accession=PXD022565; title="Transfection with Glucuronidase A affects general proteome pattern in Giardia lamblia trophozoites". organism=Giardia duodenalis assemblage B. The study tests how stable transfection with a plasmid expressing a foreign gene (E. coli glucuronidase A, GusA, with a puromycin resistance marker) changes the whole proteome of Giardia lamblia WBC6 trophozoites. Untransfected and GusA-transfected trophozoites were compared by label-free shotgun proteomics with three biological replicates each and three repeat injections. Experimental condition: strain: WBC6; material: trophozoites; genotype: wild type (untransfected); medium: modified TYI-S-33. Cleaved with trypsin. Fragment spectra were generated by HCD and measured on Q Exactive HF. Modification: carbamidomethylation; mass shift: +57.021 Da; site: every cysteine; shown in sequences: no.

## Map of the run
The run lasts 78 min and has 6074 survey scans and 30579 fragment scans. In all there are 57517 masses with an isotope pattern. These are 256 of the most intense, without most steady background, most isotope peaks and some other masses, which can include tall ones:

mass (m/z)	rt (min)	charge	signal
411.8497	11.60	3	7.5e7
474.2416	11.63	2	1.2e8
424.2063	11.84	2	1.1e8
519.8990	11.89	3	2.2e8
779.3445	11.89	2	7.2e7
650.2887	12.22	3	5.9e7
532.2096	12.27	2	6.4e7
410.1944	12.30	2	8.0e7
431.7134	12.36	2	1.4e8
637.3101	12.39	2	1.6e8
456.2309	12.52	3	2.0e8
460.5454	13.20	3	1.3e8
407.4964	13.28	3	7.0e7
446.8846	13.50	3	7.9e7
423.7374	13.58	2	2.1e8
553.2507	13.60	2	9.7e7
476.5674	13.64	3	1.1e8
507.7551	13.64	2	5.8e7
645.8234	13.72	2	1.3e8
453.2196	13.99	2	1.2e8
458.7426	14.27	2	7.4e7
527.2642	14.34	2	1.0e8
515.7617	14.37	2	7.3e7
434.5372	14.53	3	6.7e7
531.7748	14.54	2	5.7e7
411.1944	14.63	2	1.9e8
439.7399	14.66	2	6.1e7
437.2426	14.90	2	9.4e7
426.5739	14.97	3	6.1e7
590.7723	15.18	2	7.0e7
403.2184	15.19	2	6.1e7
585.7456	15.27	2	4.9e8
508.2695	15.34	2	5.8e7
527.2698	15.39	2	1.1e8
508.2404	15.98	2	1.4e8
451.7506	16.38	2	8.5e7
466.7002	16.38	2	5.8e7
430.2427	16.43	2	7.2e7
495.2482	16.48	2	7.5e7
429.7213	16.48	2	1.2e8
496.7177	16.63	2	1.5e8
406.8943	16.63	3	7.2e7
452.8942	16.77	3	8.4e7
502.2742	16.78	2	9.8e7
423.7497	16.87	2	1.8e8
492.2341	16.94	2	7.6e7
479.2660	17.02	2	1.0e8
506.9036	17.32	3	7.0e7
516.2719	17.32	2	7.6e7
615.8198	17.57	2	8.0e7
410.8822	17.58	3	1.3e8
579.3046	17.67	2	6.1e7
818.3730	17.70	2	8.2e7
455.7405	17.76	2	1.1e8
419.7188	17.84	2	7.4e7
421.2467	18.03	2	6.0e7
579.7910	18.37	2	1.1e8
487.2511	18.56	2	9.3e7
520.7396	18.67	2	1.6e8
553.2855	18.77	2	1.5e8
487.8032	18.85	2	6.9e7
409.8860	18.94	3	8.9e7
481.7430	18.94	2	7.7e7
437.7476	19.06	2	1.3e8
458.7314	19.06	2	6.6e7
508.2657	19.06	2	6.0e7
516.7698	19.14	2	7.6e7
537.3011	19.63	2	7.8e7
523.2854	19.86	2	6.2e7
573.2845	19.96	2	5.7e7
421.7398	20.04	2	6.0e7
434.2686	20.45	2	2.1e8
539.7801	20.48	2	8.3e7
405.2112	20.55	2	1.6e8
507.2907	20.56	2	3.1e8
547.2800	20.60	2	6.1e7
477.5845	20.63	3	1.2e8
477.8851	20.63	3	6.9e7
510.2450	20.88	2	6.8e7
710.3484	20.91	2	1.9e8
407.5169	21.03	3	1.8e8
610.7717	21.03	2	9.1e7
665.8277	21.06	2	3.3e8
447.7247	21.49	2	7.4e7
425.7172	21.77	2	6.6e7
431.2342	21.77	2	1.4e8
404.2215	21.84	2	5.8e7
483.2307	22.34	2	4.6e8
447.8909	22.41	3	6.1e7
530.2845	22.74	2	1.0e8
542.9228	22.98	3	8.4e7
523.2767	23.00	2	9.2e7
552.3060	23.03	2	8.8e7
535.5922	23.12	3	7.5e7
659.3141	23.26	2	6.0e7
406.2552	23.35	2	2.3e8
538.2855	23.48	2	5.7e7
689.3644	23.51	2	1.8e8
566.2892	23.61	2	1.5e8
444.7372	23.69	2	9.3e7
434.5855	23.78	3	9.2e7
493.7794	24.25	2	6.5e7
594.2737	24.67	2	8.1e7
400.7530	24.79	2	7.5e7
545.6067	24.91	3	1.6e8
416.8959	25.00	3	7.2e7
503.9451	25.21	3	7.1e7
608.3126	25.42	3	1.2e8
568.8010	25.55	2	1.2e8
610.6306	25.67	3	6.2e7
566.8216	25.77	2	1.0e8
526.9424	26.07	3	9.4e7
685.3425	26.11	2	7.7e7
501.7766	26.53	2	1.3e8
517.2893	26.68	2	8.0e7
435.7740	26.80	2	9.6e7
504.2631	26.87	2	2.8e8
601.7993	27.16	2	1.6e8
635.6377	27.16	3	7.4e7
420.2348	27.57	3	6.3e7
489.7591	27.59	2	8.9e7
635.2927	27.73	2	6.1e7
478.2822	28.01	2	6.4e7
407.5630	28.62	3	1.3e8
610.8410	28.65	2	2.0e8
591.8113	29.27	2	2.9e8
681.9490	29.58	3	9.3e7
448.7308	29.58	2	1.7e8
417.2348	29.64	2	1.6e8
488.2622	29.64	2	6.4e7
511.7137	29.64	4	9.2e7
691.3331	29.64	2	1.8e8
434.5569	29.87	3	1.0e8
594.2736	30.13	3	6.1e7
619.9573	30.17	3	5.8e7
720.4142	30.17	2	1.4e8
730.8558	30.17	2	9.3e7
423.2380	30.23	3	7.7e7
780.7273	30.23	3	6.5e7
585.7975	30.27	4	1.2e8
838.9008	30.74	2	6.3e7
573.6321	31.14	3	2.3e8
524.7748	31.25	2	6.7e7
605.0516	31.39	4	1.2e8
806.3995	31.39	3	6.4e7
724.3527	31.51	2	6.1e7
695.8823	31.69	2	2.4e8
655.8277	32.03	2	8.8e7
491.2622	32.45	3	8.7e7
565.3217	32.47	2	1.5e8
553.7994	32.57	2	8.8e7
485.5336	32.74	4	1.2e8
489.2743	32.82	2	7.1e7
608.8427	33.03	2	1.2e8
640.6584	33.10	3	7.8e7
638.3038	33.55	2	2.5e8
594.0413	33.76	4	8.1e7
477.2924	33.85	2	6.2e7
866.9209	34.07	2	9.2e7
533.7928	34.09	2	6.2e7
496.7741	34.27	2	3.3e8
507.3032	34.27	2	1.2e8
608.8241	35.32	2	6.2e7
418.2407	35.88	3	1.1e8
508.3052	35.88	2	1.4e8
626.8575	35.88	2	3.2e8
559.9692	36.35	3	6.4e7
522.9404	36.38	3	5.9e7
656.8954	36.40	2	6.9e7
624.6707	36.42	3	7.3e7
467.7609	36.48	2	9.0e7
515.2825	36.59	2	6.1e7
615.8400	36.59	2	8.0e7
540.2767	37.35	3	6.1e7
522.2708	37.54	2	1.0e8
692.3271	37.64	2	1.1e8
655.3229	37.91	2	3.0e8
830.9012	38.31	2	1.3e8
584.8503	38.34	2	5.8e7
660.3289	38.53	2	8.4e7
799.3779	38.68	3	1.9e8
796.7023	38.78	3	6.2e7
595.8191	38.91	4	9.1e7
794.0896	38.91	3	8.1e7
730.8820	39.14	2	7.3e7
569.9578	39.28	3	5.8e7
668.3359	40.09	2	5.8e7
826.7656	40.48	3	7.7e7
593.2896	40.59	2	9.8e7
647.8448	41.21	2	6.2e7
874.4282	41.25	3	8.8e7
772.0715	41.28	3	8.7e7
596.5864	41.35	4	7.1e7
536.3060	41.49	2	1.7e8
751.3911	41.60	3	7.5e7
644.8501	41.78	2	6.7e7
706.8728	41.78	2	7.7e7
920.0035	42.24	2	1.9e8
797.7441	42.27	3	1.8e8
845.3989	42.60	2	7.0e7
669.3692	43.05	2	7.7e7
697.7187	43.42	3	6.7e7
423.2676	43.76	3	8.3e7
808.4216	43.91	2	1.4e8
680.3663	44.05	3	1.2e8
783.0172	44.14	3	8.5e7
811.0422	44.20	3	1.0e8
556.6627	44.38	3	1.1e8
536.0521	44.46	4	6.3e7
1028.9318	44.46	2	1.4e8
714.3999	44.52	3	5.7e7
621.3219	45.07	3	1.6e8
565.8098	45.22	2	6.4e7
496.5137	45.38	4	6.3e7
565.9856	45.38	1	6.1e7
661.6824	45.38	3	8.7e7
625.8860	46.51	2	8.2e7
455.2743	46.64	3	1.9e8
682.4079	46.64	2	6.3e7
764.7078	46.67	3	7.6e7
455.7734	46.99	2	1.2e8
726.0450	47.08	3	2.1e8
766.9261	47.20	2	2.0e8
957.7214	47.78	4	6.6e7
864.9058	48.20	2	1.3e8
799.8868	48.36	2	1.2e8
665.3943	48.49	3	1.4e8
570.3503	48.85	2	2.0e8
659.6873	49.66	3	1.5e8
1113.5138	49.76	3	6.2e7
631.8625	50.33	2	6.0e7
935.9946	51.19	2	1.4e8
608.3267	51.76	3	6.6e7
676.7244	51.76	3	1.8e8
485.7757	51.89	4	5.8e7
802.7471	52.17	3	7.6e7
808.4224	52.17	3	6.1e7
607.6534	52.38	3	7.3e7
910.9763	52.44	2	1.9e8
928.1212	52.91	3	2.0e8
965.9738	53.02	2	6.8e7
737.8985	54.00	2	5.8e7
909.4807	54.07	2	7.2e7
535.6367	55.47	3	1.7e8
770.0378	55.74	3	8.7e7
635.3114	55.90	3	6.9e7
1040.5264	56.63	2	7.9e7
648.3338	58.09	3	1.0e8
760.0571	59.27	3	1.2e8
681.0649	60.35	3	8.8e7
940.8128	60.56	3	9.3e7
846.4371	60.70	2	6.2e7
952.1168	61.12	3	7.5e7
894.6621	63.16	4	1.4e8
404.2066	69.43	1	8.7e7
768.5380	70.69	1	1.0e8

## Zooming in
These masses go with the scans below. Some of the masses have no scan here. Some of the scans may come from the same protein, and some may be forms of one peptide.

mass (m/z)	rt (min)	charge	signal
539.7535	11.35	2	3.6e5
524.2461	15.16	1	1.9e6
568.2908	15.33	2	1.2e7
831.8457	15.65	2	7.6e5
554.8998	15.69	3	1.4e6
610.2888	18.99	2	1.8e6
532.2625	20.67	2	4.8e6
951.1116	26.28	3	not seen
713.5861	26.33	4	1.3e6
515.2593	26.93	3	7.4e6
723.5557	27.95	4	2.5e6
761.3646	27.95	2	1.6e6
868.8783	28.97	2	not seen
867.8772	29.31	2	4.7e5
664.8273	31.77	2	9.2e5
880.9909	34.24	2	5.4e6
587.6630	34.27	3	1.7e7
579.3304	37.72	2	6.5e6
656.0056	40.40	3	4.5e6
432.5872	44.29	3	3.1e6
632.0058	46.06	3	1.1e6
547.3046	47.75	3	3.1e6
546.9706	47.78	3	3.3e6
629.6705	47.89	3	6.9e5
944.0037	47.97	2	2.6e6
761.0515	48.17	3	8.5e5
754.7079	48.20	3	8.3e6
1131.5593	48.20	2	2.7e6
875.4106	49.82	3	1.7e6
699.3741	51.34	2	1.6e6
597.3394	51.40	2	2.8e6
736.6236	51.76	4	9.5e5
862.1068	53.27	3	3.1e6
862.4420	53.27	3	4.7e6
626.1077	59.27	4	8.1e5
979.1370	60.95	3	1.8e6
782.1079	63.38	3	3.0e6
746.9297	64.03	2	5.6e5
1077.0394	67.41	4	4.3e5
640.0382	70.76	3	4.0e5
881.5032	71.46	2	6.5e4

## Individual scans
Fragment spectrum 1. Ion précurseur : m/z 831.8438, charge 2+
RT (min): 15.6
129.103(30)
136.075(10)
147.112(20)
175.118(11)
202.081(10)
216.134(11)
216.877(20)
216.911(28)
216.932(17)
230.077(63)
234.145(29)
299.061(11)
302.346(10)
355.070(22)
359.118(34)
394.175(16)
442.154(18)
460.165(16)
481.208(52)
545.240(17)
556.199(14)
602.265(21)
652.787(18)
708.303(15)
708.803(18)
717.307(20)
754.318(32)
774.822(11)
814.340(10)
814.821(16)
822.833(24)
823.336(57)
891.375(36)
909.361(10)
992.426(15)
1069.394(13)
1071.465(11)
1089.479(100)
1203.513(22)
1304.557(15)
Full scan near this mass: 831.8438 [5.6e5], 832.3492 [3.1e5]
Match: NDETNPTHCISCSK
Confidence: very strong
What each peak is:
129.103  y1-H2O
147.112  y1
202.081  a2
216.134  y2-H2O
230.077  b2
234.145  y2
359.118  b3
394.175  y3
442.154  b4-H2O
460.165  b4
481.208  y4
545.240  y9 2+
556.199  b5-H2O
602.265  y10 2+
652.787  y11 2+
708.303  y12-H2O 2+
708.803  y12-NH3 2+
717.307  y12 2+
754.318  y6
774.822  y13 2+
822.833  p-H2O 2+
823.336  p-NH3 2+
891.375  y7
909.361  b8
992.426  y8
1069.394  b9
1071.465  y9-H2O
1089.479  y9
1203.513  y10
1304.557  y11

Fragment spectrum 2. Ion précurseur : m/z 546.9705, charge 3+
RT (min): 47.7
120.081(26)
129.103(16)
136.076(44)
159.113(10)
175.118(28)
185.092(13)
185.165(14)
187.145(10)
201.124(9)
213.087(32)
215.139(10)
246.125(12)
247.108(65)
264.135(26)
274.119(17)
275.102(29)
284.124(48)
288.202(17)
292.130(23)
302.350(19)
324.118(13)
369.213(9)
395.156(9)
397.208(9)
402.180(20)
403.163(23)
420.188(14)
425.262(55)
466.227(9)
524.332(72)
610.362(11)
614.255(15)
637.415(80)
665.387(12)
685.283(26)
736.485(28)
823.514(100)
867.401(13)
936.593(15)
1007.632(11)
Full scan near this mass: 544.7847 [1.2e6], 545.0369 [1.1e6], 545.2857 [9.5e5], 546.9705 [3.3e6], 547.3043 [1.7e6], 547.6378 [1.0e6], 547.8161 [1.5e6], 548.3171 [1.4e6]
Match: QYQPDALSVLVHLR
Confidence: very strong
What each peak is:
136.076  Imm-Y
175.118  y1
185.092  internal PD-CO
201.124  internal LS
213.087  internal PD
264.135  a2
274.119  b2-H2O
275.102  b2-NH3
284.124  internal PDA
288.202  y2
292.130  b2
397.208  internal PDAL
402.180  b3-H2O
403.163  b3-NH3
420.188  b3
425.262  y3
524.332  y4
610.362  y11 2+
614.255  b5-H2O
637.415  y5
665.387  y12-H2O 2+
736.485  y6
823.514  y7
936.593  y8
1007.632  y9

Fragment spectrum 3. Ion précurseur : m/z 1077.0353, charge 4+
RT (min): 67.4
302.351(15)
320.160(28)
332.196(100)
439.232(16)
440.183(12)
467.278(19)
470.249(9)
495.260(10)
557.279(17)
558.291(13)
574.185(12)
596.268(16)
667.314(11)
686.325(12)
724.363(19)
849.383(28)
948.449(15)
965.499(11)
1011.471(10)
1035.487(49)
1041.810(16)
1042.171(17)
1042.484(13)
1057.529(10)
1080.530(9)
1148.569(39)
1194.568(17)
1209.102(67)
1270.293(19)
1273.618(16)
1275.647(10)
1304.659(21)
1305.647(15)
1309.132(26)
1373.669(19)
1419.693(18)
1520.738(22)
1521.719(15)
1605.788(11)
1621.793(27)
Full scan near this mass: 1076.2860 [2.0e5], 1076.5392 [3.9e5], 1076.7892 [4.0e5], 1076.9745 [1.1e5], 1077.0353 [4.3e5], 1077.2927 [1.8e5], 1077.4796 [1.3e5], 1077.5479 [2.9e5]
Match: LFAYPTTGNQVMHLQFLGDSLFSITTDGVISVYESHTGR picked at isotope +3
Confidence: weak
Runners-up: LFAYPTTGN(+0.98)QVMHLQFLGDSLFSITTDGVISVYESHTGR picked at isotope +2 (very weak); LFAYPTTGNQVMHLQ(+0.98)FLGDSLFSITTDGVISVYESHTGR picked at isotope +2 (very weak)
A deamidated peptide is hard to tell from a heavier isotope of the unmodified one.
What each peak is (best match):
332.196  b3
470.249  y4
495.260  b4
557.279  y5
686.325  y6
849.383  y7
948.449  y8
1035.487  y9
1148.569  y10
1275.647  b23-H2O 2+
1304.659  y12
1305.647  b12-H2O
1419.693  y13
1520.738  y14
1621.793  y15

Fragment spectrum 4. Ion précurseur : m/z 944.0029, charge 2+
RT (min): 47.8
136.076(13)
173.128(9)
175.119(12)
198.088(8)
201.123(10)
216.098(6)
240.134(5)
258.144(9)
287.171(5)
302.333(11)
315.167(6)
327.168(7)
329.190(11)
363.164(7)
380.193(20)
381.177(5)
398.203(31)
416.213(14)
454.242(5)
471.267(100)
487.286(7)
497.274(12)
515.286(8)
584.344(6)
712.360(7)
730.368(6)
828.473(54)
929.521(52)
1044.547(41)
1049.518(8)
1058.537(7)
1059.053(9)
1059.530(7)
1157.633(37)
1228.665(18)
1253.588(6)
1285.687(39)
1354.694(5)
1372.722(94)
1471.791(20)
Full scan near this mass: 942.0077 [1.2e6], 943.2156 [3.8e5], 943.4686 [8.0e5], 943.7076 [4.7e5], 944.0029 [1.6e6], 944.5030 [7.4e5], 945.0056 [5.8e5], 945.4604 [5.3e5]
Match: SLGSAVSGALDTPFIPAGAR
Confidence: very strong
What each peak is:
173.128  a2
175.119  y1
198.088  internal GSA-H2O
201.123  b2
216.098  internal GSA
240.134  b3-H2O
258.144  b3
315.167  internal GSAV
327.168  b4-H2O
398.203  b5-H2O
416.213  b5
454.242  y5-NH3
471.267  y5
487.286  a6
497.274  b6-H2O
515.286  b6
712.360  b9-H2O
730.368  b9
828.473  y8
929.521  y9
1044.547  y10
1059.530  b12
1157.633  y11
1228.665  y12
1285.687  y13
1372.722  y14
1471.791  y15

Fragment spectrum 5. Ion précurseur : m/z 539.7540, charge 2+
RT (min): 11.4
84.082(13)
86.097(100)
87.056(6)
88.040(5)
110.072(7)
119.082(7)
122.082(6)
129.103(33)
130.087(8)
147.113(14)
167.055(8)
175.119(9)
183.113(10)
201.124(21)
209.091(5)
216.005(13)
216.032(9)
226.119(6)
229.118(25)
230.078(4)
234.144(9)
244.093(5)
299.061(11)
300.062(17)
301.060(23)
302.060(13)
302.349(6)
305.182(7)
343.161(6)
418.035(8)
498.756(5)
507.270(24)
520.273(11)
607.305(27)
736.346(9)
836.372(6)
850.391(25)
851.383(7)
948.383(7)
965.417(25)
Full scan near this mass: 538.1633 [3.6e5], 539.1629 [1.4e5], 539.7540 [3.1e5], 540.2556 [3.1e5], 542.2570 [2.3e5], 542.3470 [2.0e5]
Match: IDNESSQASK
Confidence: very strong
What each peak is:
84.082  Imm-K-NH3
86.097  Imm-L/I
87.056  Imm-N
88.040  Imm-D
129.103  y1-H2O
130.087  y1-NH3
147.113  y1
201.124  a2
229.118  b2
230.078  internal DN
234.144  y2
244.093  internal NE
305.182  y3
343.161  b3
520.273  y5
607.305  y6
736.346  y7
850.391  y8
948.383  y9-NH3
965.417  y9

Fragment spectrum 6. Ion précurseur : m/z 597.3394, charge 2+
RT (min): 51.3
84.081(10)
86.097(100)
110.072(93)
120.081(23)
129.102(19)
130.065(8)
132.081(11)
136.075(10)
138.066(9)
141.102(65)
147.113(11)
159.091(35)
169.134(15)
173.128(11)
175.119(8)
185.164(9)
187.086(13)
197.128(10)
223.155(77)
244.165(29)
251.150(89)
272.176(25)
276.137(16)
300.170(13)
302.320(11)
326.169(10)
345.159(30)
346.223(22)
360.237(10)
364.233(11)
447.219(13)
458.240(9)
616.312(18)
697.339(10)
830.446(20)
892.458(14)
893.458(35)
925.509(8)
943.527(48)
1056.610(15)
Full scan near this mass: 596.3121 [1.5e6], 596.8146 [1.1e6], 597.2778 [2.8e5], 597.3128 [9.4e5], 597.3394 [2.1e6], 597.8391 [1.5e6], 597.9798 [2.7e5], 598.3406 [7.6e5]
Match: HIIAWPISQ(+0.98)K
Confidence: weak
What each peak is:
84.081  Imm-K-NH3
86.097  Imm-L/I
110.072  Imm-H
129.102  y1-H2O
147.113  y1
159.091  Imm-W
223.155  a2
251.150  b2
346.223  b3-H2O
364.233  b3
830.446  y7
925.509  y8-H2O
943.527  y8
1056.610  y9

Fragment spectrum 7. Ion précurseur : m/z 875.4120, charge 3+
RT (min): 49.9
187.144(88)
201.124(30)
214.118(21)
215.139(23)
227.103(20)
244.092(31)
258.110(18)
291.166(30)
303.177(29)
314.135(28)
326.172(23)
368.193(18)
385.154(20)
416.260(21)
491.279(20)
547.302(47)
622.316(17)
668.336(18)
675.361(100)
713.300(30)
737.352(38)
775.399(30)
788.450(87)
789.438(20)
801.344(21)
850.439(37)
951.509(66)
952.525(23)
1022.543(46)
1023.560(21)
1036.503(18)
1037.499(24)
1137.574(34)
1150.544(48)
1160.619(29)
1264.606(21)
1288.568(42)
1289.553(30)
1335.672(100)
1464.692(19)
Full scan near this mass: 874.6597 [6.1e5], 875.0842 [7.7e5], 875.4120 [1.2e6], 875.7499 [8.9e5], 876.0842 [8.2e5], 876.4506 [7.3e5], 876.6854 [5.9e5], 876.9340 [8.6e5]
Match: DTWQEAWNKEPTDAYIQMLQR picked at isotope +1
Confidence: strong
What each peak is:
227.103  internal EP
258.110  internal QE
303.177  y2
314.135  internal PTD
385.154  b3-H2O
416.260  y3
547.302  y4
668.336  y11 2+
675.361  y5
788.450  y6
801.344  b13 2+
951.509  y7
1022.543  y8
1137.574  y9
1288.568  b10
1335.672  y11

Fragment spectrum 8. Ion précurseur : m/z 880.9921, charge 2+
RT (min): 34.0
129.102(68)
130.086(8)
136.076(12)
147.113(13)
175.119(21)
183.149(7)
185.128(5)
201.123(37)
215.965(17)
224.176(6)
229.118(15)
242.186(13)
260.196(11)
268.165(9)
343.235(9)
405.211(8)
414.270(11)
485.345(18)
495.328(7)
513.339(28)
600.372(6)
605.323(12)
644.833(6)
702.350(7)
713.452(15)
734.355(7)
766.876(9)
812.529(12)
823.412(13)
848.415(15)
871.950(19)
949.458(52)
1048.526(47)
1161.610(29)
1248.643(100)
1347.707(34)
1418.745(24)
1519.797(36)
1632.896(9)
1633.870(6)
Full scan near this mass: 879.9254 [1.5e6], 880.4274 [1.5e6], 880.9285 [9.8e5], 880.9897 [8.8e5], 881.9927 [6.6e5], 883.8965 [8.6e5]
Match: KLTAVSLVTNETVTER
Confidence: very strong
What each peak is:
175.119  y1
201.123  internal SL
224.176  b2-H2O
242.186  b2
343.235  b3
405.211  y3
414.270  b4
485.345  a5
495.328  b5-H2O
513.339  b5
600.372  b6
605.323  y5
713.452  b7
812.529  b8
848.415  y7
949.458  y8
1048.526  y9
1161.610  y10
1248.643  y11
1347.707  y12
1418.745  y13
1519.797  y14
1632.896  y15

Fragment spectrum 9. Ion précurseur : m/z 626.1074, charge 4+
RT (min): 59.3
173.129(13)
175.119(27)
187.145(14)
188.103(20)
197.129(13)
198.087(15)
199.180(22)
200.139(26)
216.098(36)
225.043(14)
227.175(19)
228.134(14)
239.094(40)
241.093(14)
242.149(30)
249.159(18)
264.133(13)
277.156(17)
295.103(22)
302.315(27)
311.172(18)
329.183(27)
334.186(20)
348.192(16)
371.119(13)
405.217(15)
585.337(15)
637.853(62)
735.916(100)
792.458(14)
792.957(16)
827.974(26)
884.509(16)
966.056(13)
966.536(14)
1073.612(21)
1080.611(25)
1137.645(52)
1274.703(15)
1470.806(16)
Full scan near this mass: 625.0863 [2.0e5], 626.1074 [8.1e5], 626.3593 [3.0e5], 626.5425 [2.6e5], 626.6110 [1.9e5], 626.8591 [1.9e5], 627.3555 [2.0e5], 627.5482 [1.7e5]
Match: NTLLQYIAIPVHGPYLSLFGKR picked at isotope +1
Confidence: very strong
What each peak is:
175.119  y1
188.103  a2
197.129  internal PV
198.087  b2-H2O
199.180  internal LL-CO
216.098  b2
227.175  internal LL
242.149  internal LQ
249.159  internal YI-CO
277.156  internal YI
311.172  b3-H2O
329.183  b3
334.186  internal PVH
348.192  internal YIA
405.217  internal LQY
637.853  y11 2+
735.916  y13 2+
792.458  y14 2+
792.957  y14 2+ isotope
827.974  y15 2+
884.509  y16 2+
966.056  y17 2+
966.536  y8-NH3
1080.611  y9
1137.645  y10
1274.703  y11
1470.806  y13

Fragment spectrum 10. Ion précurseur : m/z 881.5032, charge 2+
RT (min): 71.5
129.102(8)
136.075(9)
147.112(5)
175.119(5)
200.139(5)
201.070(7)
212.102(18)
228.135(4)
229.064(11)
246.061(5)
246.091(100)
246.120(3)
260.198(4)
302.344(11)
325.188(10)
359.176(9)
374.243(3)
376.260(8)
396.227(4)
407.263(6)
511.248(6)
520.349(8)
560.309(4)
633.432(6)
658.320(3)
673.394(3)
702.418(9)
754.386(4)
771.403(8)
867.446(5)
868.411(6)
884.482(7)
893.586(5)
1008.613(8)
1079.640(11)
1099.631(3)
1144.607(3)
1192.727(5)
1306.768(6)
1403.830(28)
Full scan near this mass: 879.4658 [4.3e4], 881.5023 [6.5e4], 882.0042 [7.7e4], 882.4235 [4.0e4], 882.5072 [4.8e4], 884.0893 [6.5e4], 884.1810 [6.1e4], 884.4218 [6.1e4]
Match: MNIPNLADFLILFLK
Confidence: very strong
What each peak is:
129.102  y1-H2O
147.112  y1
200.139  internal NI-CO
212.102  internal PN
228.135  internal NI
229.064  b2-NH3
246.091  b2
260.198  y2
325.188  internal NIP
359.176  b3
374.243  internal FLI
396.227  internal PNLA
407.263  y3
511.248  internal PNLAD
520.349  y4
633.432  y5
658.320  internal PNLADF
702.418  y12 2+
754.386  b7
893.586  y7
1008.613  y8
1079.640  y9
1192.727  y10
1306.768  y11
1403.830  y12

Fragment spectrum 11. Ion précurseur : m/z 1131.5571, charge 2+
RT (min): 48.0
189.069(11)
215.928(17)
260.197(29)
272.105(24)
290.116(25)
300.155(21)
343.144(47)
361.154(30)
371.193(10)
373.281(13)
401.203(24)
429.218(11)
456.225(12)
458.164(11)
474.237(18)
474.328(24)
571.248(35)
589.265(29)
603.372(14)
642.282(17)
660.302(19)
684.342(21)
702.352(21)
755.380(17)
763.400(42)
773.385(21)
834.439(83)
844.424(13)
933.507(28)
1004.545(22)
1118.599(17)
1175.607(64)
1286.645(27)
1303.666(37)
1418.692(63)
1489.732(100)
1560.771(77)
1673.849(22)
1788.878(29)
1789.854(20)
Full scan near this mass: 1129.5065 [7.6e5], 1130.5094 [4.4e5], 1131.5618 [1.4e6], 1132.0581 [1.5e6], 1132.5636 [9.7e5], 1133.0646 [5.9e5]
Match: GMTALDLAADQGNAVACETILK
Confidence: very strong
What each peak is:
189.069  b2
260.197  y2
272.105  b3-H2O
290.116  b3
300.155  internal ALD
343.144  b4-H2O
361.154  b4
371.193  internal DLAA
373.281  y3
401.203  internal TALD
456.225  b5-H2O
474.237  b5
474.328  y4
589.265  b6
603.372  y5
684.342  b7-H2O
702.352  b7
755.380  b8-H2O
763.400  y6
773.385  b8
834.439  y7
844.424  b9
933.507  y8
1004.545  y9
1175.607  y11
1286.645  y12-NH3
1303.666  y12
1418.692  y13
1489.732  y14
1560.771  y15
1673.849  y16
1788.878  y17

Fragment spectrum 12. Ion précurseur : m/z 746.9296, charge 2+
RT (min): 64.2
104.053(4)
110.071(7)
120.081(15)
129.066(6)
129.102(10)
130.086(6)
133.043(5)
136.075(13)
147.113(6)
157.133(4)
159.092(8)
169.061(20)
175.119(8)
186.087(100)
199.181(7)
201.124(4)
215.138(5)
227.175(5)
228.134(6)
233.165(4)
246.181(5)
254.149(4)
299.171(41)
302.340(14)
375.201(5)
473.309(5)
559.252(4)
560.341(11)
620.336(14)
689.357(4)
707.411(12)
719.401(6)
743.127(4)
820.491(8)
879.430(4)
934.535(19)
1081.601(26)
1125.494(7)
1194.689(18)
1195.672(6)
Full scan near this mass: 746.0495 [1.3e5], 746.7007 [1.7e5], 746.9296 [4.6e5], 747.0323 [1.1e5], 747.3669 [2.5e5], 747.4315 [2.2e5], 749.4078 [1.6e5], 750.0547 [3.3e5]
Match: GQILFNLFSNLVK
Confidence: very strong
What each peak is:
120.081  Imm-F
129.102  y1-H2O
130.086  y1-NH3
147.113  y1
169.061  b2-NH3
186.087  b2
199.181  internal IL-CO
227.175  internal IL
228.134  internal NL
246.181  y2
299.171  b3
375.201  internal LFN
473.309  y4
560.341  y5
707.411  y6
820.491  y7
934.535  y8
1081.601  y9
1194.689  y10

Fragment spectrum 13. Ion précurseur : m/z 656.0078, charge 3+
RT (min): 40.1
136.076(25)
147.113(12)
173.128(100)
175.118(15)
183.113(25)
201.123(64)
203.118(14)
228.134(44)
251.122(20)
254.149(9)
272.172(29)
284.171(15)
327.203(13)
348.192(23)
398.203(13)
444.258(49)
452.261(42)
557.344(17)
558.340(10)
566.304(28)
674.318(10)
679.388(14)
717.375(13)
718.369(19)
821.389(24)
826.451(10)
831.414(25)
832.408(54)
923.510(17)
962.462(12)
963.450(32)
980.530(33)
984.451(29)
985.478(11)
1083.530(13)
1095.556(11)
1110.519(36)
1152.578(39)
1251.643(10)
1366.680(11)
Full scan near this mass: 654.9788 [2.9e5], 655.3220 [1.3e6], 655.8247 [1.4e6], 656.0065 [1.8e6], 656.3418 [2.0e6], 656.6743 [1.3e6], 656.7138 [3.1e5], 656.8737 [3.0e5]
Match: ISAGSLADVGDGPFINPAHK
Confidence: very strong
What each peak is:
147.113  y1
173.128  a2
183.113  b2-H2O
201.123  b2
228.134  internal IN
254.149  b3-H2O
284.171  y2
398.203  b5-H2O
452.261  y4
566.304  y5
679.388  y6
826.451  y7
923.510  y8
980.530  y9
1095.556  y10
1152.578  y11
1251.643  y12
1366.680  y13
Apparently also in the isolation window: SIFMNCLPATR (2+, m/z 655.32): y1 175.118, b3 348.192, y4 444.258, y6 717.375, y7 831.414

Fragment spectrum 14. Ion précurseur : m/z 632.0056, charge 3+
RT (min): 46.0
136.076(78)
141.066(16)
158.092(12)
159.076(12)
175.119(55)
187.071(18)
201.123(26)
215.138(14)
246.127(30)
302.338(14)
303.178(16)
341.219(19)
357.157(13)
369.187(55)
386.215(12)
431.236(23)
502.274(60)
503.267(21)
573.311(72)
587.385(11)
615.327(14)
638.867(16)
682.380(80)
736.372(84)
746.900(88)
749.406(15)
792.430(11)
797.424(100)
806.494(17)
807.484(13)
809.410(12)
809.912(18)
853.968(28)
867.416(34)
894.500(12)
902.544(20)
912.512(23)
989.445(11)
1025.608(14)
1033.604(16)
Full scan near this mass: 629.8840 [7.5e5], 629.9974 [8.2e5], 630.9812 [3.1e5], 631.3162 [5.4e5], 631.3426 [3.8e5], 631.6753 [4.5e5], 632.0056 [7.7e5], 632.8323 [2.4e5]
Match: ADLTESSMRPFLLVTGR picked at isotope +1
Confidence: strong
What each peak is:
158.092  y1-NH3
159.076  a2
175.119  y1
187.071  b2
638.867  y11 2+
682.380  y12 2+
746.900  y13 2+
797.424  y14 2+
853.968  y15 2+
902.544  y8

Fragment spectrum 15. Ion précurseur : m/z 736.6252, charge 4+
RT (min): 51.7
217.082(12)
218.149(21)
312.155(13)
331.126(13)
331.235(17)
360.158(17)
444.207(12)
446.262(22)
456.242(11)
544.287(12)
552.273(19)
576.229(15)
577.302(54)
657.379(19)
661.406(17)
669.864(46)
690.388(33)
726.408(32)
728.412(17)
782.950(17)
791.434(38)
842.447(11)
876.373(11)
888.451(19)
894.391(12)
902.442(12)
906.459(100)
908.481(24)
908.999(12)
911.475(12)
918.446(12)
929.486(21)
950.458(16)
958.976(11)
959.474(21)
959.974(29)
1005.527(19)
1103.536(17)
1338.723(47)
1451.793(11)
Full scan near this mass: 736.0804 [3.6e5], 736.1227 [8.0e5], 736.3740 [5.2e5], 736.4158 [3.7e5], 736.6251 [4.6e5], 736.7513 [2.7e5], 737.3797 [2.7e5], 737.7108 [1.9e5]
Match: LKGMNIANSLYDKEGAETVDTLMDIAK picked at isotope +3
Confidence: very strong
What each peak is:
217.082  internal DT
218.149  y2
331.235  y3
360.158  internal LMD
446.262  y4
456.242  b9-H2O 2+
544.287  b5
577.302  y5
657.379  b6
690.388  y6
728.412  b7
791.434  y7
842.447  b8
888.451  y8-H2O
906.459  y8
911.475  b9-H2O
929.486  b9
959.474  b18-H2O 2+
959.974  b18-NH3 2+
1005.527  y9

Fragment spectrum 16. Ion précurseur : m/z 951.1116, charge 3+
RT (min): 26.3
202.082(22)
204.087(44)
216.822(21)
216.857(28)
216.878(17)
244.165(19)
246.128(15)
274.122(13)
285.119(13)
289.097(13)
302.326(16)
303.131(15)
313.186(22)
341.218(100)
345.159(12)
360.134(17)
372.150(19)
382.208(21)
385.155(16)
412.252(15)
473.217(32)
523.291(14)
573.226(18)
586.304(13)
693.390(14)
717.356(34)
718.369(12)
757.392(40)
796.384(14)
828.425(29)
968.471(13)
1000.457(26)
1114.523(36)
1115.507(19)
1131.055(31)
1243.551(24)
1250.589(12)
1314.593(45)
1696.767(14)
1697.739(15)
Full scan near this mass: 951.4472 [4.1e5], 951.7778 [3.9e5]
Match: SNTSSNPPGPDSDLKKEETATGDSAAFK
Confidence: weak
What each peak is:
202.082  b2
285.119  b3-H2O
303.131  b3
372.150  b4-H2O
523.291  y5
573.226  b6-H2O
796.384  y8
968.471  y10
1131.055  y22 2+

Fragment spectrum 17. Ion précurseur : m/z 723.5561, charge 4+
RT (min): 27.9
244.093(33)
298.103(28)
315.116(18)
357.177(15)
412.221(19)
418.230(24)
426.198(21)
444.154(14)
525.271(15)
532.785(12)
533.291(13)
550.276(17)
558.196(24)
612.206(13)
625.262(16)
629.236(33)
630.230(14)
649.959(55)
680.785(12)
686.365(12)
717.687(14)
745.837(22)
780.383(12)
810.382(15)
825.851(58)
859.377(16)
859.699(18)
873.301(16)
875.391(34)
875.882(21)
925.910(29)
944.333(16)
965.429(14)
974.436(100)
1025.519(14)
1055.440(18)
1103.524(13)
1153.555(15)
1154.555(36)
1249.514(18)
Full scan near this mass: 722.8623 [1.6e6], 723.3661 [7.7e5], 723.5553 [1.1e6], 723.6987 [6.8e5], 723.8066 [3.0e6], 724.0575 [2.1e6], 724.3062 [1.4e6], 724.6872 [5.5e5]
Match: EADPGCENAPTVCLQGHCDMVCSKR
Confidence: very strong
What each peak is:
244.093  internal EN
298.103  b3-H2O
444.154  internal PGCE
550.276  y4
558.196  internal PGCEN
612.206  b6-H2O
625.262  y10 2+
629.236  internal PGCENA
649.959  y16 3+
680.785  y11-NH3 2+
745.837  y12 2+
780.383  y6
825.851  y13 2+
859.377  y22 3+
873.301  b8
875.391  y14 2+
925.910  y15 2+
944.333  b9
965.429  y16-H2O 2+
974.436  y16 2+
1055.440  y8
1249.514  y10

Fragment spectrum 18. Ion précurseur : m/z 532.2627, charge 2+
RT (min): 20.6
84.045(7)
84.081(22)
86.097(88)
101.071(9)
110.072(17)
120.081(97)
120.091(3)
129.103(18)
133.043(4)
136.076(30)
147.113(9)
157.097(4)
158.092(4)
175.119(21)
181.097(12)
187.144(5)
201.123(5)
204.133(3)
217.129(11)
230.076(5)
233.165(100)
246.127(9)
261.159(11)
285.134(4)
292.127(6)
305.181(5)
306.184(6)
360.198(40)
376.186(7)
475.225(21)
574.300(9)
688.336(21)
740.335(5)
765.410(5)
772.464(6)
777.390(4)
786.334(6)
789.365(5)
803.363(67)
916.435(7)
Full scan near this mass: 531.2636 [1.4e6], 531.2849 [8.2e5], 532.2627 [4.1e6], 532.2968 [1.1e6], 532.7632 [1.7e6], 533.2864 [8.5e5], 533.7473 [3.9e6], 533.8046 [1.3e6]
Match: FIDNVDGQR
Confidence: very strong
What each peak is:
84.045  Imm-Q-NH3
86.097  Imm-L/I
101.071  Imm-Q
120.081  Imm-F
158.092  y1-NH3
175.119  y1
230.076  internal DN
233.165  a2
261.159  b2
360.198  y3
376.186  b3
475.225  y4
688.336  y6
786.334  y7-NH3
803.363  y7

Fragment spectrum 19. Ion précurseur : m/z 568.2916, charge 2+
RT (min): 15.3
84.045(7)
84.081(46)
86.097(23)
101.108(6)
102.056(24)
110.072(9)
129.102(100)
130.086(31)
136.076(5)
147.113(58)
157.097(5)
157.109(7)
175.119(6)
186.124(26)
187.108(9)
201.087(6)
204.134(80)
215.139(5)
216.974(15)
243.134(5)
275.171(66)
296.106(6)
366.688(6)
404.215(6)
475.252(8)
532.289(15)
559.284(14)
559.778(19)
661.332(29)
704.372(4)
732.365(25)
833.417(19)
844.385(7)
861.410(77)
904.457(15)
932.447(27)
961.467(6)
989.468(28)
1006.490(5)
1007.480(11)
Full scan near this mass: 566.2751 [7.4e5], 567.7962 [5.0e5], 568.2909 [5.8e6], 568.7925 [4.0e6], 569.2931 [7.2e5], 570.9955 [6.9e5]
Match: RFVEEAEAGK
Confidence: very strong
What each peak is:
84.045  Imm-E-H2O
84.081  Imm-K-NH3
101.108  Imm-K
102.056  Imm-E
129.102  y1-H2O
130.086  y1-NH3
147.113  y1
186.124  y2-H2O
187.108  y2-NH3
201.087  internal EA
204.134  y2
275.171  y3
366.688  b6 2+
404.215  y4
475.252  y5
532.289  b4
559.284  p-H2O 2+
559.778  p-NH3 2+
661.332  b5
704.372  a6
732.365  b6
833.417  a7
844.385  b7-NH3
861.410  b7
904.457  a8
932.447  b8
961.467  y9-H2O
989.468  b9

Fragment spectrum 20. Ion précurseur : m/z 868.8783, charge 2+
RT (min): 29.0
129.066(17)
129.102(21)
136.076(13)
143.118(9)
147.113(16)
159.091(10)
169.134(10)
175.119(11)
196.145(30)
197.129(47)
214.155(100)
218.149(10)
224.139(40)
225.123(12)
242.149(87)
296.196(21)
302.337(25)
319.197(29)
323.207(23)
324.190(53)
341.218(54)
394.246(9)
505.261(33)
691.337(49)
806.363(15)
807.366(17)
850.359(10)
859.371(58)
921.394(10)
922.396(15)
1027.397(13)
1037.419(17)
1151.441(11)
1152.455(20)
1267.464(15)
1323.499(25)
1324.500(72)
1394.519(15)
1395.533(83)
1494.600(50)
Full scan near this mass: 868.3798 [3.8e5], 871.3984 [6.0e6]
Match: QLVAGDDDDDWGETAK picked at isotope +2
Confidence: very strong
What each peak is:
129.066  internal AG
129.102  y1-H2O
147.113  y1
159.091  Imm-W
214.155  a2
218.149  y2
224.139  b2-H2O
225.123  b2-NH3
242.149  b2
319.197  y3
323.207  b3-H2O
324.190  b3-NH3
341.218  b3
394.246  b4-H2O
505.261  y5
691.337  y6
806.363  y7
807.366  y7 isotope
921.394  y8
922.396  y8 isotope
1151.441  y10
1323.499  y12
1324.500  y12 isotope
1394.519  y13
1395.533  y13 isotope

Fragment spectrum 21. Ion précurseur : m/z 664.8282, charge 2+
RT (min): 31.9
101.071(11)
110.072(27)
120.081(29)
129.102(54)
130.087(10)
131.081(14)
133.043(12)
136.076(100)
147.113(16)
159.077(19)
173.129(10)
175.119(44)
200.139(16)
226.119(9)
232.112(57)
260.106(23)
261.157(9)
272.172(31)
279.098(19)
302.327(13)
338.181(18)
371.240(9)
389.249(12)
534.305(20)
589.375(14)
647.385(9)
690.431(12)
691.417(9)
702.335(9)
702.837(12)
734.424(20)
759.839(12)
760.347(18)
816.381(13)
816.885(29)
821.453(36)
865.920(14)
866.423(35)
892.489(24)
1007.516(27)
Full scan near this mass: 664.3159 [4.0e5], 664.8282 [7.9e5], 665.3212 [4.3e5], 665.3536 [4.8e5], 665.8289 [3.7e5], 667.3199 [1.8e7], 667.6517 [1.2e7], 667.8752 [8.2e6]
Match: SAYDASSIYVPR
Confidence: very strong
What each peak is:
131.081  a2
136.076  Imm-Y
159.077  b2
175.119  y1
272.172  y2
279.098  internal YD
371.240  y3
534.305  y4
647.385  y5
734.424  y6
821.453  y7
892.489  y8
1007.516  y9

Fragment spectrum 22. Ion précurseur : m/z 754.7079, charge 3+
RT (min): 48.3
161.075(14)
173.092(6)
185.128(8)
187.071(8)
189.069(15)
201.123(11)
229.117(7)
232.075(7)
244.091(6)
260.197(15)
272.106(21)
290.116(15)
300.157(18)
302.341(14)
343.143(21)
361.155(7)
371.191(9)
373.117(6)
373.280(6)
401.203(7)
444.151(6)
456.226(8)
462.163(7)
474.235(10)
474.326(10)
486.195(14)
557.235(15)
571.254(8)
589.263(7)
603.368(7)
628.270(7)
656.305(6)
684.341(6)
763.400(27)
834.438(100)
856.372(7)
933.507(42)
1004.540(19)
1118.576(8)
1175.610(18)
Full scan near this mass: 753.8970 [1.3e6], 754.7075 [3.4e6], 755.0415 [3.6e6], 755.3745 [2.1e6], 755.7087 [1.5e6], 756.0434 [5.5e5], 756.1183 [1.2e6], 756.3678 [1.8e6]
The same neutral mass as scan 11, in a different charge state and at about the same time. Shared peaks include scan 11's y3, y4, y5, y6, y7, y8, y9 and y11.
Match: GMTALDLAADQGNAVACETILK
Confidence: very strong
What each peak is:
161.075  a2
173.092  internal TA
185.128  internal AL
187.071  internal AD
189.069  b2
201.123  internal LD-CO
229.117  internal LD
232.075  internal AC
244.091  internal DQ
260.197  y2
272.106  b3-H2O
290.116  b3
300.157  internal ALD
343.143  b4-H2O
361.155  b4
371.191  internal DLAA
373.280  y3
401.203  internal TALD
456.226  b5-H2O
462.163  internal ACET
474.235  b5
474.326  y4
571.254  b6-H2O
589.263  b6
603.368  y5
684.341  b7-H2O
763.400  y6
834.438  y7
933.507  y8
1004.540  y9
1118.576  y10
1175.610  y11

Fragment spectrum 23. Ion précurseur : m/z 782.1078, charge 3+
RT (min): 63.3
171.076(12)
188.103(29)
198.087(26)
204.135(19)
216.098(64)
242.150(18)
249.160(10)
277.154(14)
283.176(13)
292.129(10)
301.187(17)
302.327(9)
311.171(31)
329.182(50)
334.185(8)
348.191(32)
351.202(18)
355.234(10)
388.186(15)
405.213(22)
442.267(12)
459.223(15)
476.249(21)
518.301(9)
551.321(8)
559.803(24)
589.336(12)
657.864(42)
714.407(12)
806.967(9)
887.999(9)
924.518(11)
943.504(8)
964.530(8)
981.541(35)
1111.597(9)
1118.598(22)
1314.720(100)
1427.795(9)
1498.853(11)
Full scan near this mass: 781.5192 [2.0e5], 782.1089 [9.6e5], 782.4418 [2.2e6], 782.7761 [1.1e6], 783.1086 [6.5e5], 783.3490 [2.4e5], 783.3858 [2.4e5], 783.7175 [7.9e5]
Match: NTLLQYIAIPVHGPYLSLFGK
Confidence: very strong
What each peak is:
188.103  a2
198.087  b2-H2O
204.135  y2
216.098  b2
242.150  internal LQ
249.160  internal YI-CO
277.154  internal YI
292.129  internal QY
301.187  a3
311.171  b3-H2O
329.182  b3
334.185  internal PVH
348.191  internal YIA
351.202  y3
355.234  internal LLQ
405.213  internal LQY
442.267  b4
476.249  internal QYIA
518.301  internal LLQY
551.321  y5
559.803  y10 2+
657.864  y12 2+
714.407  y13 2+
887.999  y16 2+
924.518  y8
981.541  y9
1118.598  y10
1314.720  y12
1427.795  y13
1498.853  y14

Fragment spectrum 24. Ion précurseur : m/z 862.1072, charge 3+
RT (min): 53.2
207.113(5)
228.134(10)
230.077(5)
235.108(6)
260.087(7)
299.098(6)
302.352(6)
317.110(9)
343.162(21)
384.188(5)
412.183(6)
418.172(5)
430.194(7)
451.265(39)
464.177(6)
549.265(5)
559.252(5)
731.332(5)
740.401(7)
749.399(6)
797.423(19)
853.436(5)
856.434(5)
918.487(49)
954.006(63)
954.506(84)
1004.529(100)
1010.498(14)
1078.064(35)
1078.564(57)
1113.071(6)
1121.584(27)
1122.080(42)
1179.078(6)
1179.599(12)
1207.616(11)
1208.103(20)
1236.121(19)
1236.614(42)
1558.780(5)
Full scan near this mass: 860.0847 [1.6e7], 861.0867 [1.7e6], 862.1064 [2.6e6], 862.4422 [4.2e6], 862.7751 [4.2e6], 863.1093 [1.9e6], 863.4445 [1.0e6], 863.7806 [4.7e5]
Match: LGGDSFTAIENSIIRPSPYDLYR
Confidence: very strong
What each peak is:
207.113  internal SF-CO
228.134  b3
230.077  internal GGD
235.108  internal SF
260.087  internal GDS
317.110  internal GGDS
343.162  b4
412.183  b5-H2O
430.194  b5
451.265  y3
549.265  y4-NH3
559.252  b6-H2O
731.332  b8-H2O
740.401  y12 2+
797.423  y13 2+
853.436  y14-NH3 2+
856.434  p-NH3 3+
918.487  y15 2+
954.006  y16 2+
954.506  y16 2+ isotope
1004.529  y17 2+
1010.498  y8
1078.064  y18 2+
1078.564  y18 2+ isotope
1113.071  y19-NH3 2+
1121.584  y19 2+
1122.080  y19 2+ isotope
1236.121  y22 2+
1236.614  y22 2+ isotope

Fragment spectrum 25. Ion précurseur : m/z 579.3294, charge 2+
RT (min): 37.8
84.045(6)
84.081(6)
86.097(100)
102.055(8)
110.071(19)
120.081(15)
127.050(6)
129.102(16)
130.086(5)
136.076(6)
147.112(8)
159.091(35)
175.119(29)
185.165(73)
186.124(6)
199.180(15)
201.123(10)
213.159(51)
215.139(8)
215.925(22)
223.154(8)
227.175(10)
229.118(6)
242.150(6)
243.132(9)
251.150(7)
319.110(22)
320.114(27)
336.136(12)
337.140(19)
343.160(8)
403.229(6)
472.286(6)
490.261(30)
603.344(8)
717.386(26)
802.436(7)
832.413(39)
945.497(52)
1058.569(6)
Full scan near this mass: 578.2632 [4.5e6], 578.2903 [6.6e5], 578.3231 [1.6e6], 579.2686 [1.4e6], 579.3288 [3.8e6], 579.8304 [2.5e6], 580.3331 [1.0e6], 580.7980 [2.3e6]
Match: VLLDNISIDR
Confidence: very strong
What each peak is:
86.097  Imm-L/I
175.119  y1
185.165  a2
199.180  internal LL-CO
201.123  internal IS
213.159  b2
227.175  internal LL
229.118  internal LD
343.160  internal LDN
403.229  y3
490.261  y4
603.344  y5
717.386  y6
832.413  y7
945.497  y8

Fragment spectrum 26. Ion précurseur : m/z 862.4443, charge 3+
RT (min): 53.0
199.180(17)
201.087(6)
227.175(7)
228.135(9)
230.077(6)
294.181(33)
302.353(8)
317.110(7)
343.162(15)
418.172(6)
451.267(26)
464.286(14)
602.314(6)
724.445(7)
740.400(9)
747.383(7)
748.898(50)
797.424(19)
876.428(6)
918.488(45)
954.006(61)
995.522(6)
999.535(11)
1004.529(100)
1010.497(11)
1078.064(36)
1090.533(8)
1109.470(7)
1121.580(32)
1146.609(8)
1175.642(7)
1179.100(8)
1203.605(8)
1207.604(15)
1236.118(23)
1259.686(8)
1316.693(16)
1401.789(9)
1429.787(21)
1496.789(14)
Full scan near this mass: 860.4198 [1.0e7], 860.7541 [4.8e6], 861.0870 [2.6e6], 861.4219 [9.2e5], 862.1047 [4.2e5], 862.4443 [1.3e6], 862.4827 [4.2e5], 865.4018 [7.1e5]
Match: LGGDSFTAIENSIIRPSPYDLYR picked at isotope +1
Confidence: very strong
What each peak is:
199.180  internal II-CO
227.175  internal II
228.135  b3
230.077  internal GGD
317.110  internal GGDS
343.162  b4
451.267  y3
740.400  y12 2+
797.424  y13 2+
918.488  y15 2+
954.006  y16 2+
995.522  y17-H2O 2+
1004.529  y17 2+
1010.497  y8
1078.064  y18 2+
1121.580  y19 2+
1179.100  y20 2+
1207.604  y21 2+
1236.118  y22 2+

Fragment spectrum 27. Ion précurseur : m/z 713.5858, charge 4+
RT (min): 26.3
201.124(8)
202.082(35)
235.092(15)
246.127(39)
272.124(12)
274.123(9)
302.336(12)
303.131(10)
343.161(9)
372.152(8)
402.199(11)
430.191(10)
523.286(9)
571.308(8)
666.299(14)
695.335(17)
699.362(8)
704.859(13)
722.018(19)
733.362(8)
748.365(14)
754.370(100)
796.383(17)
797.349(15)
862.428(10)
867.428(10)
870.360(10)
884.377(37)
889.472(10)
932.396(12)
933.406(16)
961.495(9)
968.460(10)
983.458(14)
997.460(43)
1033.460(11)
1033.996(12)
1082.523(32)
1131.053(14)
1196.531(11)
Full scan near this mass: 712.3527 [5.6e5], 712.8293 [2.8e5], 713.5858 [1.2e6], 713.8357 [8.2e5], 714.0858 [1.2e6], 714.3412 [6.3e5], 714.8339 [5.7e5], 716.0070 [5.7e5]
Match: SNTSSNPPGPDSDLKKEETATGDSAAFK
Confidence: strong
What each peak is:
202.082  b2
303.131  b3
372.152  b4-H2O
523.286  y5
695.335  y7
722.018  y21 3+
733.362  y14-NH3 2+
754.370  y22 3+
796.383  y8
867.428  y9
968.460  y10
1033.996  y20 2+
1082.523  y21 2+
1131.053  y22 2+
Apparently also in the isolation window: ASDGVLSMTSSSER (2+, m/z 713.83): b5 430.191, y7 797.349, y8 884.377, y9 997.460

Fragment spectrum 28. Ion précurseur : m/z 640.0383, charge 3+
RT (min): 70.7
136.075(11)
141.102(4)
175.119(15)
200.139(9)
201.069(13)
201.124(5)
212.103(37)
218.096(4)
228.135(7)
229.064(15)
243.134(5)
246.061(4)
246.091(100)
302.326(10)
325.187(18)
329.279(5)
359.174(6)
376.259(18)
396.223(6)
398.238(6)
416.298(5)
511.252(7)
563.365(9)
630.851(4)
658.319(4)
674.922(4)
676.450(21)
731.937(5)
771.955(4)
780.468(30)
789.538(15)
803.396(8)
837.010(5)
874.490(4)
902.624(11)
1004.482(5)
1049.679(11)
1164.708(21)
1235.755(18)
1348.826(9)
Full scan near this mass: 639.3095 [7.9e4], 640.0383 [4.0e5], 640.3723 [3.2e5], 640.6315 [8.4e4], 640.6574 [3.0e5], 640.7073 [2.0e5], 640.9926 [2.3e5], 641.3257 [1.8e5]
Against scan 10, the neutral mass is about 156.10 Da heavier. Recurring here: that scan's b2 and b3. Shifted by that mass: scan 10's y2 to 416.298 (y3 here), y3 to 563.365 (y4 here), y4 to 676.450 (y5 here), y5 to 789.538 (y6 here), y7 to 1049.679 (y8 here).
Match: MNIPNLADFLILFLKR
Confidence: very strong
What each peak is:
175.119  y1
200.139  y3-NH3 2+
212.103  internal PN
218.096  a2
228.135  internal NI
229.064  b2-NH3
246.091  b2
325.187  internal NIP
359.174  b3
396.223  internal PNLA
416.298  y3
511.252  internal PNLAD
563.365  y4
658.319  internal PNLADF
674.922  y11 2+
676.450  y5
731.937  y12 2+
771.955  y13-NH3 2+
780.468  y13 2+
789.538  y6
837.010  y14 2+
902.624  y7
1049.679  y8
1164.708  y9
1235.755  y10
1348.826  y11

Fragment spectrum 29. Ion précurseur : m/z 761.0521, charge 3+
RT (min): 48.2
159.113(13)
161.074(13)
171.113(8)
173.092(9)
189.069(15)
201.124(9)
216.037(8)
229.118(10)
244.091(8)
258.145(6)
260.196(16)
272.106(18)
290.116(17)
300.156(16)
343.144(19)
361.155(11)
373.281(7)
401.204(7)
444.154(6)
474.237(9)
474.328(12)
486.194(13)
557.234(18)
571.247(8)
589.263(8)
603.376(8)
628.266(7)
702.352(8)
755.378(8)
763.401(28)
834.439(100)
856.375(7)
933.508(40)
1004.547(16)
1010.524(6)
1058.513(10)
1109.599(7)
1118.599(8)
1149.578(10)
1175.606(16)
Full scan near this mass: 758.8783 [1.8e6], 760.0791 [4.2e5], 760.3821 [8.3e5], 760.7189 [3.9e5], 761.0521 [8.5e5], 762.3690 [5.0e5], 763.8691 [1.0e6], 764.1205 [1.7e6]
Match: GM(+15.99)TALDLAADQGNAVACETILK picked at isotope +3
Confidence: strong
What each peak is:
171.113  internal AV
173.092  internal TA
201.124  internal LD-CO
229.118  internal LD
244.091  internal DQ
260.196  y2
300.156  internal ALD
373.281  y3
401.204  internal TALD
474.328  y4
603.376  y5
763.401  y6
834.439  y7
933.508  y8
1004.547  y9
1175.606  y11

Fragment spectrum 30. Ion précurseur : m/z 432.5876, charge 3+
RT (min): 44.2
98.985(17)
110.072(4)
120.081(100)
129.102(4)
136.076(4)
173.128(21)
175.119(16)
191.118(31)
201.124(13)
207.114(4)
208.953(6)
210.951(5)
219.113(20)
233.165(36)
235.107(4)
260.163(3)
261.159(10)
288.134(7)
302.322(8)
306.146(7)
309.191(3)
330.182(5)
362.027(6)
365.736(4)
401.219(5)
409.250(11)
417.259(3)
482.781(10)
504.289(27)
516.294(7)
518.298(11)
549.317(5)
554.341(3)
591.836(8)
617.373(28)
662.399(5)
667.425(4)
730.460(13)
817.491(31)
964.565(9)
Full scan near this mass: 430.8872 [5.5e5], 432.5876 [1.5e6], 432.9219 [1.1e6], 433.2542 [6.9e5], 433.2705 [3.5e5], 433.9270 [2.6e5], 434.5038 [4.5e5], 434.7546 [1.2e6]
Match: LFAFSLLSNKR
Confidence: very strong
What each peak is:
120.081  Imm-F
173.128  internal SL-CO
175.119  y1
191.118  internal FA-CO
201.124  internal SL
207.114  internal FS-CO
219.113  internal FA
233.165  a2
235.107  internal FS
261.159  b2
288.134  internal AFS-H2O
306.146  internal AFS
309.191  y5 2+
365.736  y6 2+
409.250  y7 2+
417.259  y3
482.781  y8 2+
504.289  y4
518.298  y9 2+
591.836  y10 2+
617.373  y5
730.460  y6
817.491  y7
964.565  y8

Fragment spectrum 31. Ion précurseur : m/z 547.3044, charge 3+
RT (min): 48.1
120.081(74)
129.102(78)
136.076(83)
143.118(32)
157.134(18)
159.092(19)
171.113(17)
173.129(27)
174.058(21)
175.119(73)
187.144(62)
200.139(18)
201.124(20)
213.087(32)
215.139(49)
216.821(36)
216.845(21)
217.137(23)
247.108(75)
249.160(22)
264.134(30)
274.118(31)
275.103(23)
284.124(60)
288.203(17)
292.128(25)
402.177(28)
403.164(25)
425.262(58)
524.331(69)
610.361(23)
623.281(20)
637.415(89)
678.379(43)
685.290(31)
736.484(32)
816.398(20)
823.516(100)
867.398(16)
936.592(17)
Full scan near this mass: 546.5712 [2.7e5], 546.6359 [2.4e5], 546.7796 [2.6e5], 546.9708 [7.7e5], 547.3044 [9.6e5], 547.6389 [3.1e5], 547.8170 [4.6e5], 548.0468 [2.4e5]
Match: QYQPDALSVLVHLR picked at isotope +1
Confidence: very strong
What each peak is:
136.076  Imm-Y
173.129  internal LS-CO
175.119  y1
201.124  internal LS
213.087  internal PD
264.134  a2
274.118  b2-H2O
275.103  b2-NH3
284.124  internal PDA
288.203  y2
292.128  b2
402.177  b3-H2O
403.164  b3-NH3
425.262  y3
524.331  y4
610.361  y11 2+
637.415  y5
685.290  b6-H2O
736.484  y6
823.516  y7
936.592  y8

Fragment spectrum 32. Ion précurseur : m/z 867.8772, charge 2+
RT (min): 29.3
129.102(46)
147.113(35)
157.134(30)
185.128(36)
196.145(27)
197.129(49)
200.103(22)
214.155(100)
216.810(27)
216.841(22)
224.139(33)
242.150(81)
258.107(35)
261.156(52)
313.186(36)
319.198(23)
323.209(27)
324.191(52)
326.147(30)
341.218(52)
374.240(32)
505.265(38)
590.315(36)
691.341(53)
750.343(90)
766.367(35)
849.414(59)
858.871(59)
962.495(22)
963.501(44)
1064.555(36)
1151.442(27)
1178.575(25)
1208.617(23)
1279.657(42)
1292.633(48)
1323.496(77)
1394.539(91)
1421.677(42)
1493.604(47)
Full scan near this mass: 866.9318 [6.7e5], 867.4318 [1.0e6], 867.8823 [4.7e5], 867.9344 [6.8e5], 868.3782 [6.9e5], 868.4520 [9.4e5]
Match: QLVAGDDDDDWGETAK
Confidence: very strong
What each peak is:
129.102  y1-H2O
147.113  y1
214.155  a2
224.139  b2-H2O
242.150  b2
319.198  y3
323.209  b3-H2O
324.191  b3-NH3
341.218  b3
505.265  y5
691.341  y6
858.871  p-H2O 2+
1151.442  y10
1323.496  y12
1394.539  y13
1493.604  y14

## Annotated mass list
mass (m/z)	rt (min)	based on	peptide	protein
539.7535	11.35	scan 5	IDNESSQASK	-
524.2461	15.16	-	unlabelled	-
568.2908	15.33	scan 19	RFVEEAEAGK	-
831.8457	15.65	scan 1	NDETNPTHCISCSK	-
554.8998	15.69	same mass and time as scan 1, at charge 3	NDETNPTHCISCSK	-
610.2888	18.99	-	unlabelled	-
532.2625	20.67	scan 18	FIDNVDGQR	Uncharacterized protein (A0A132NZW3)
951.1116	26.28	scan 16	SNTSSNPPGPDSDLKKEETATGDSAAFK (uncertain)	-
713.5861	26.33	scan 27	SNTSSNPPGPDSDLKKEETATGDSAAFK	-
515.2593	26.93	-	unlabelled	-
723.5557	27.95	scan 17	EADPGCENAPTVCLQGHCDMVCSKR	-
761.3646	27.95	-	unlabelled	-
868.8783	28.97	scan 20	QLVAGDDDDDWGETAK picked at isotope +2	Uncharacterized protein (A0A132NZW3)
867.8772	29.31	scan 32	QLVAGDDDDDWGETAK	Uncharacterized protein (A0A132NZW3)
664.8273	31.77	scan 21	SAYDASSIYVPR	-
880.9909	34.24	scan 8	KLTAVSLVTNETVTER	-
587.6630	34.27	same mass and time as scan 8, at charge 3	KLTAVSLVTNETVTER	-
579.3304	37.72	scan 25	VLLDNISIDR	-
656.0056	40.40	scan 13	ISAGSLADVGDGPFINPAHK	Uncharacterized protein (A0A132NZW3)
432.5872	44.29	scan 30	LFAFSLLSNKR	Uncharacterized protein (A0A132NZW3)
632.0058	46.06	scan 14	ADLTESSMRPFLLVTGR picked at isotope +1	-
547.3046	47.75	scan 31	QYQPDALSVLVHLR picked at isotope +1	Uncharacterized protein (A0A132NZW3)
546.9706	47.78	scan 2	QYQPDALSVLVHLR	Uncharacterized protein (A0A132NZW3)
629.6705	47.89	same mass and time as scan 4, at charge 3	SLGSAVSGALDTPFIPAGAR	Uncharacterized protein (A0A132NZW3)
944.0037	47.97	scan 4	SLGSAVSGALDTPFIPAGAR	Uncharacterized protein (A0A132NZW3)
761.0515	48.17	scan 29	GM(+15.99)TALDLAADQGNAVACETILK picked at isotope +3	-
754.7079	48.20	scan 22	GMTALDLAADQGNAVACETILK	-
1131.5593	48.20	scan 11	GMTALDLAADQGNAVACETILK	-
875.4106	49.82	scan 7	DTWQEAWNKEPTDAYIQMLQR picked at isotope +1	-
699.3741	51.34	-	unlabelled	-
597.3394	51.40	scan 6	HIIAWPISQ(+0.98)K (only a guess)	Uncharacterized protein (A0A132NZW3), if the peptide is right
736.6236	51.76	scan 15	LKGMNIANSLYDKEGAETVDTLMDIAK picked at isotope +3	-
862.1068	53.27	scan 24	LGGDSFTAIENSIIRPSPYDLYR	Uncharacterized protein (A0A132NZW3)
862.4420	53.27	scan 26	LGGDSFTAIENSIIRPSPYDLYR picked at isotope +1	Uncharacterized protein (A0A132NZW3)
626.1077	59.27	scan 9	NTLLQYIAIPVHGPYLSLFGKR picked at isotope +1	Uncharacterized protein (A0A132NZW3)
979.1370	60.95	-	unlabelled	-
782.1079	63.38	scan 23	NTLLQYIAIPVHGPYLSLFGK	Uncharacterized protein (A0A132NZW3)
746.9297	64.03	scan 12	GQILFNLFSNLVK	Uncharacterized protein (A0A132NZW3)
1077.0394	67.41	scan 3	LFAYPTTGNQVMHLQFLGDSLFSITTDGVISVYESHTGR picked at isotope +3 (uncertain)	Uncharacterized protein (A0A132NZW3)
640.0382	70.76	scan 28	MNIPNLADFLILFLKR	Uncharacterized protein (A0A132NZW3)
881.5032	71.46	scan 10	MNIPNLADFLILFLK	Uncharacterized protein (A0A132NZW3)

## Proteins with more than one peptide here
- Scans 2, 3, 4, 9, 10, 12, 13, 18, 20, 23, 24, 26, 28, 30, 31 and 32: 13 peptides of Uncharacterized protein (QR46_0336, A0A132NZW3). These scans cover residues 78-127, 858-879, 958-973, 1033-1045, 1171-1179, 1186-1205, 1249-1271, 1316-1329, 1353-1372 and 1519-1534 of its 1694 residues. Scan 6 may belong here too.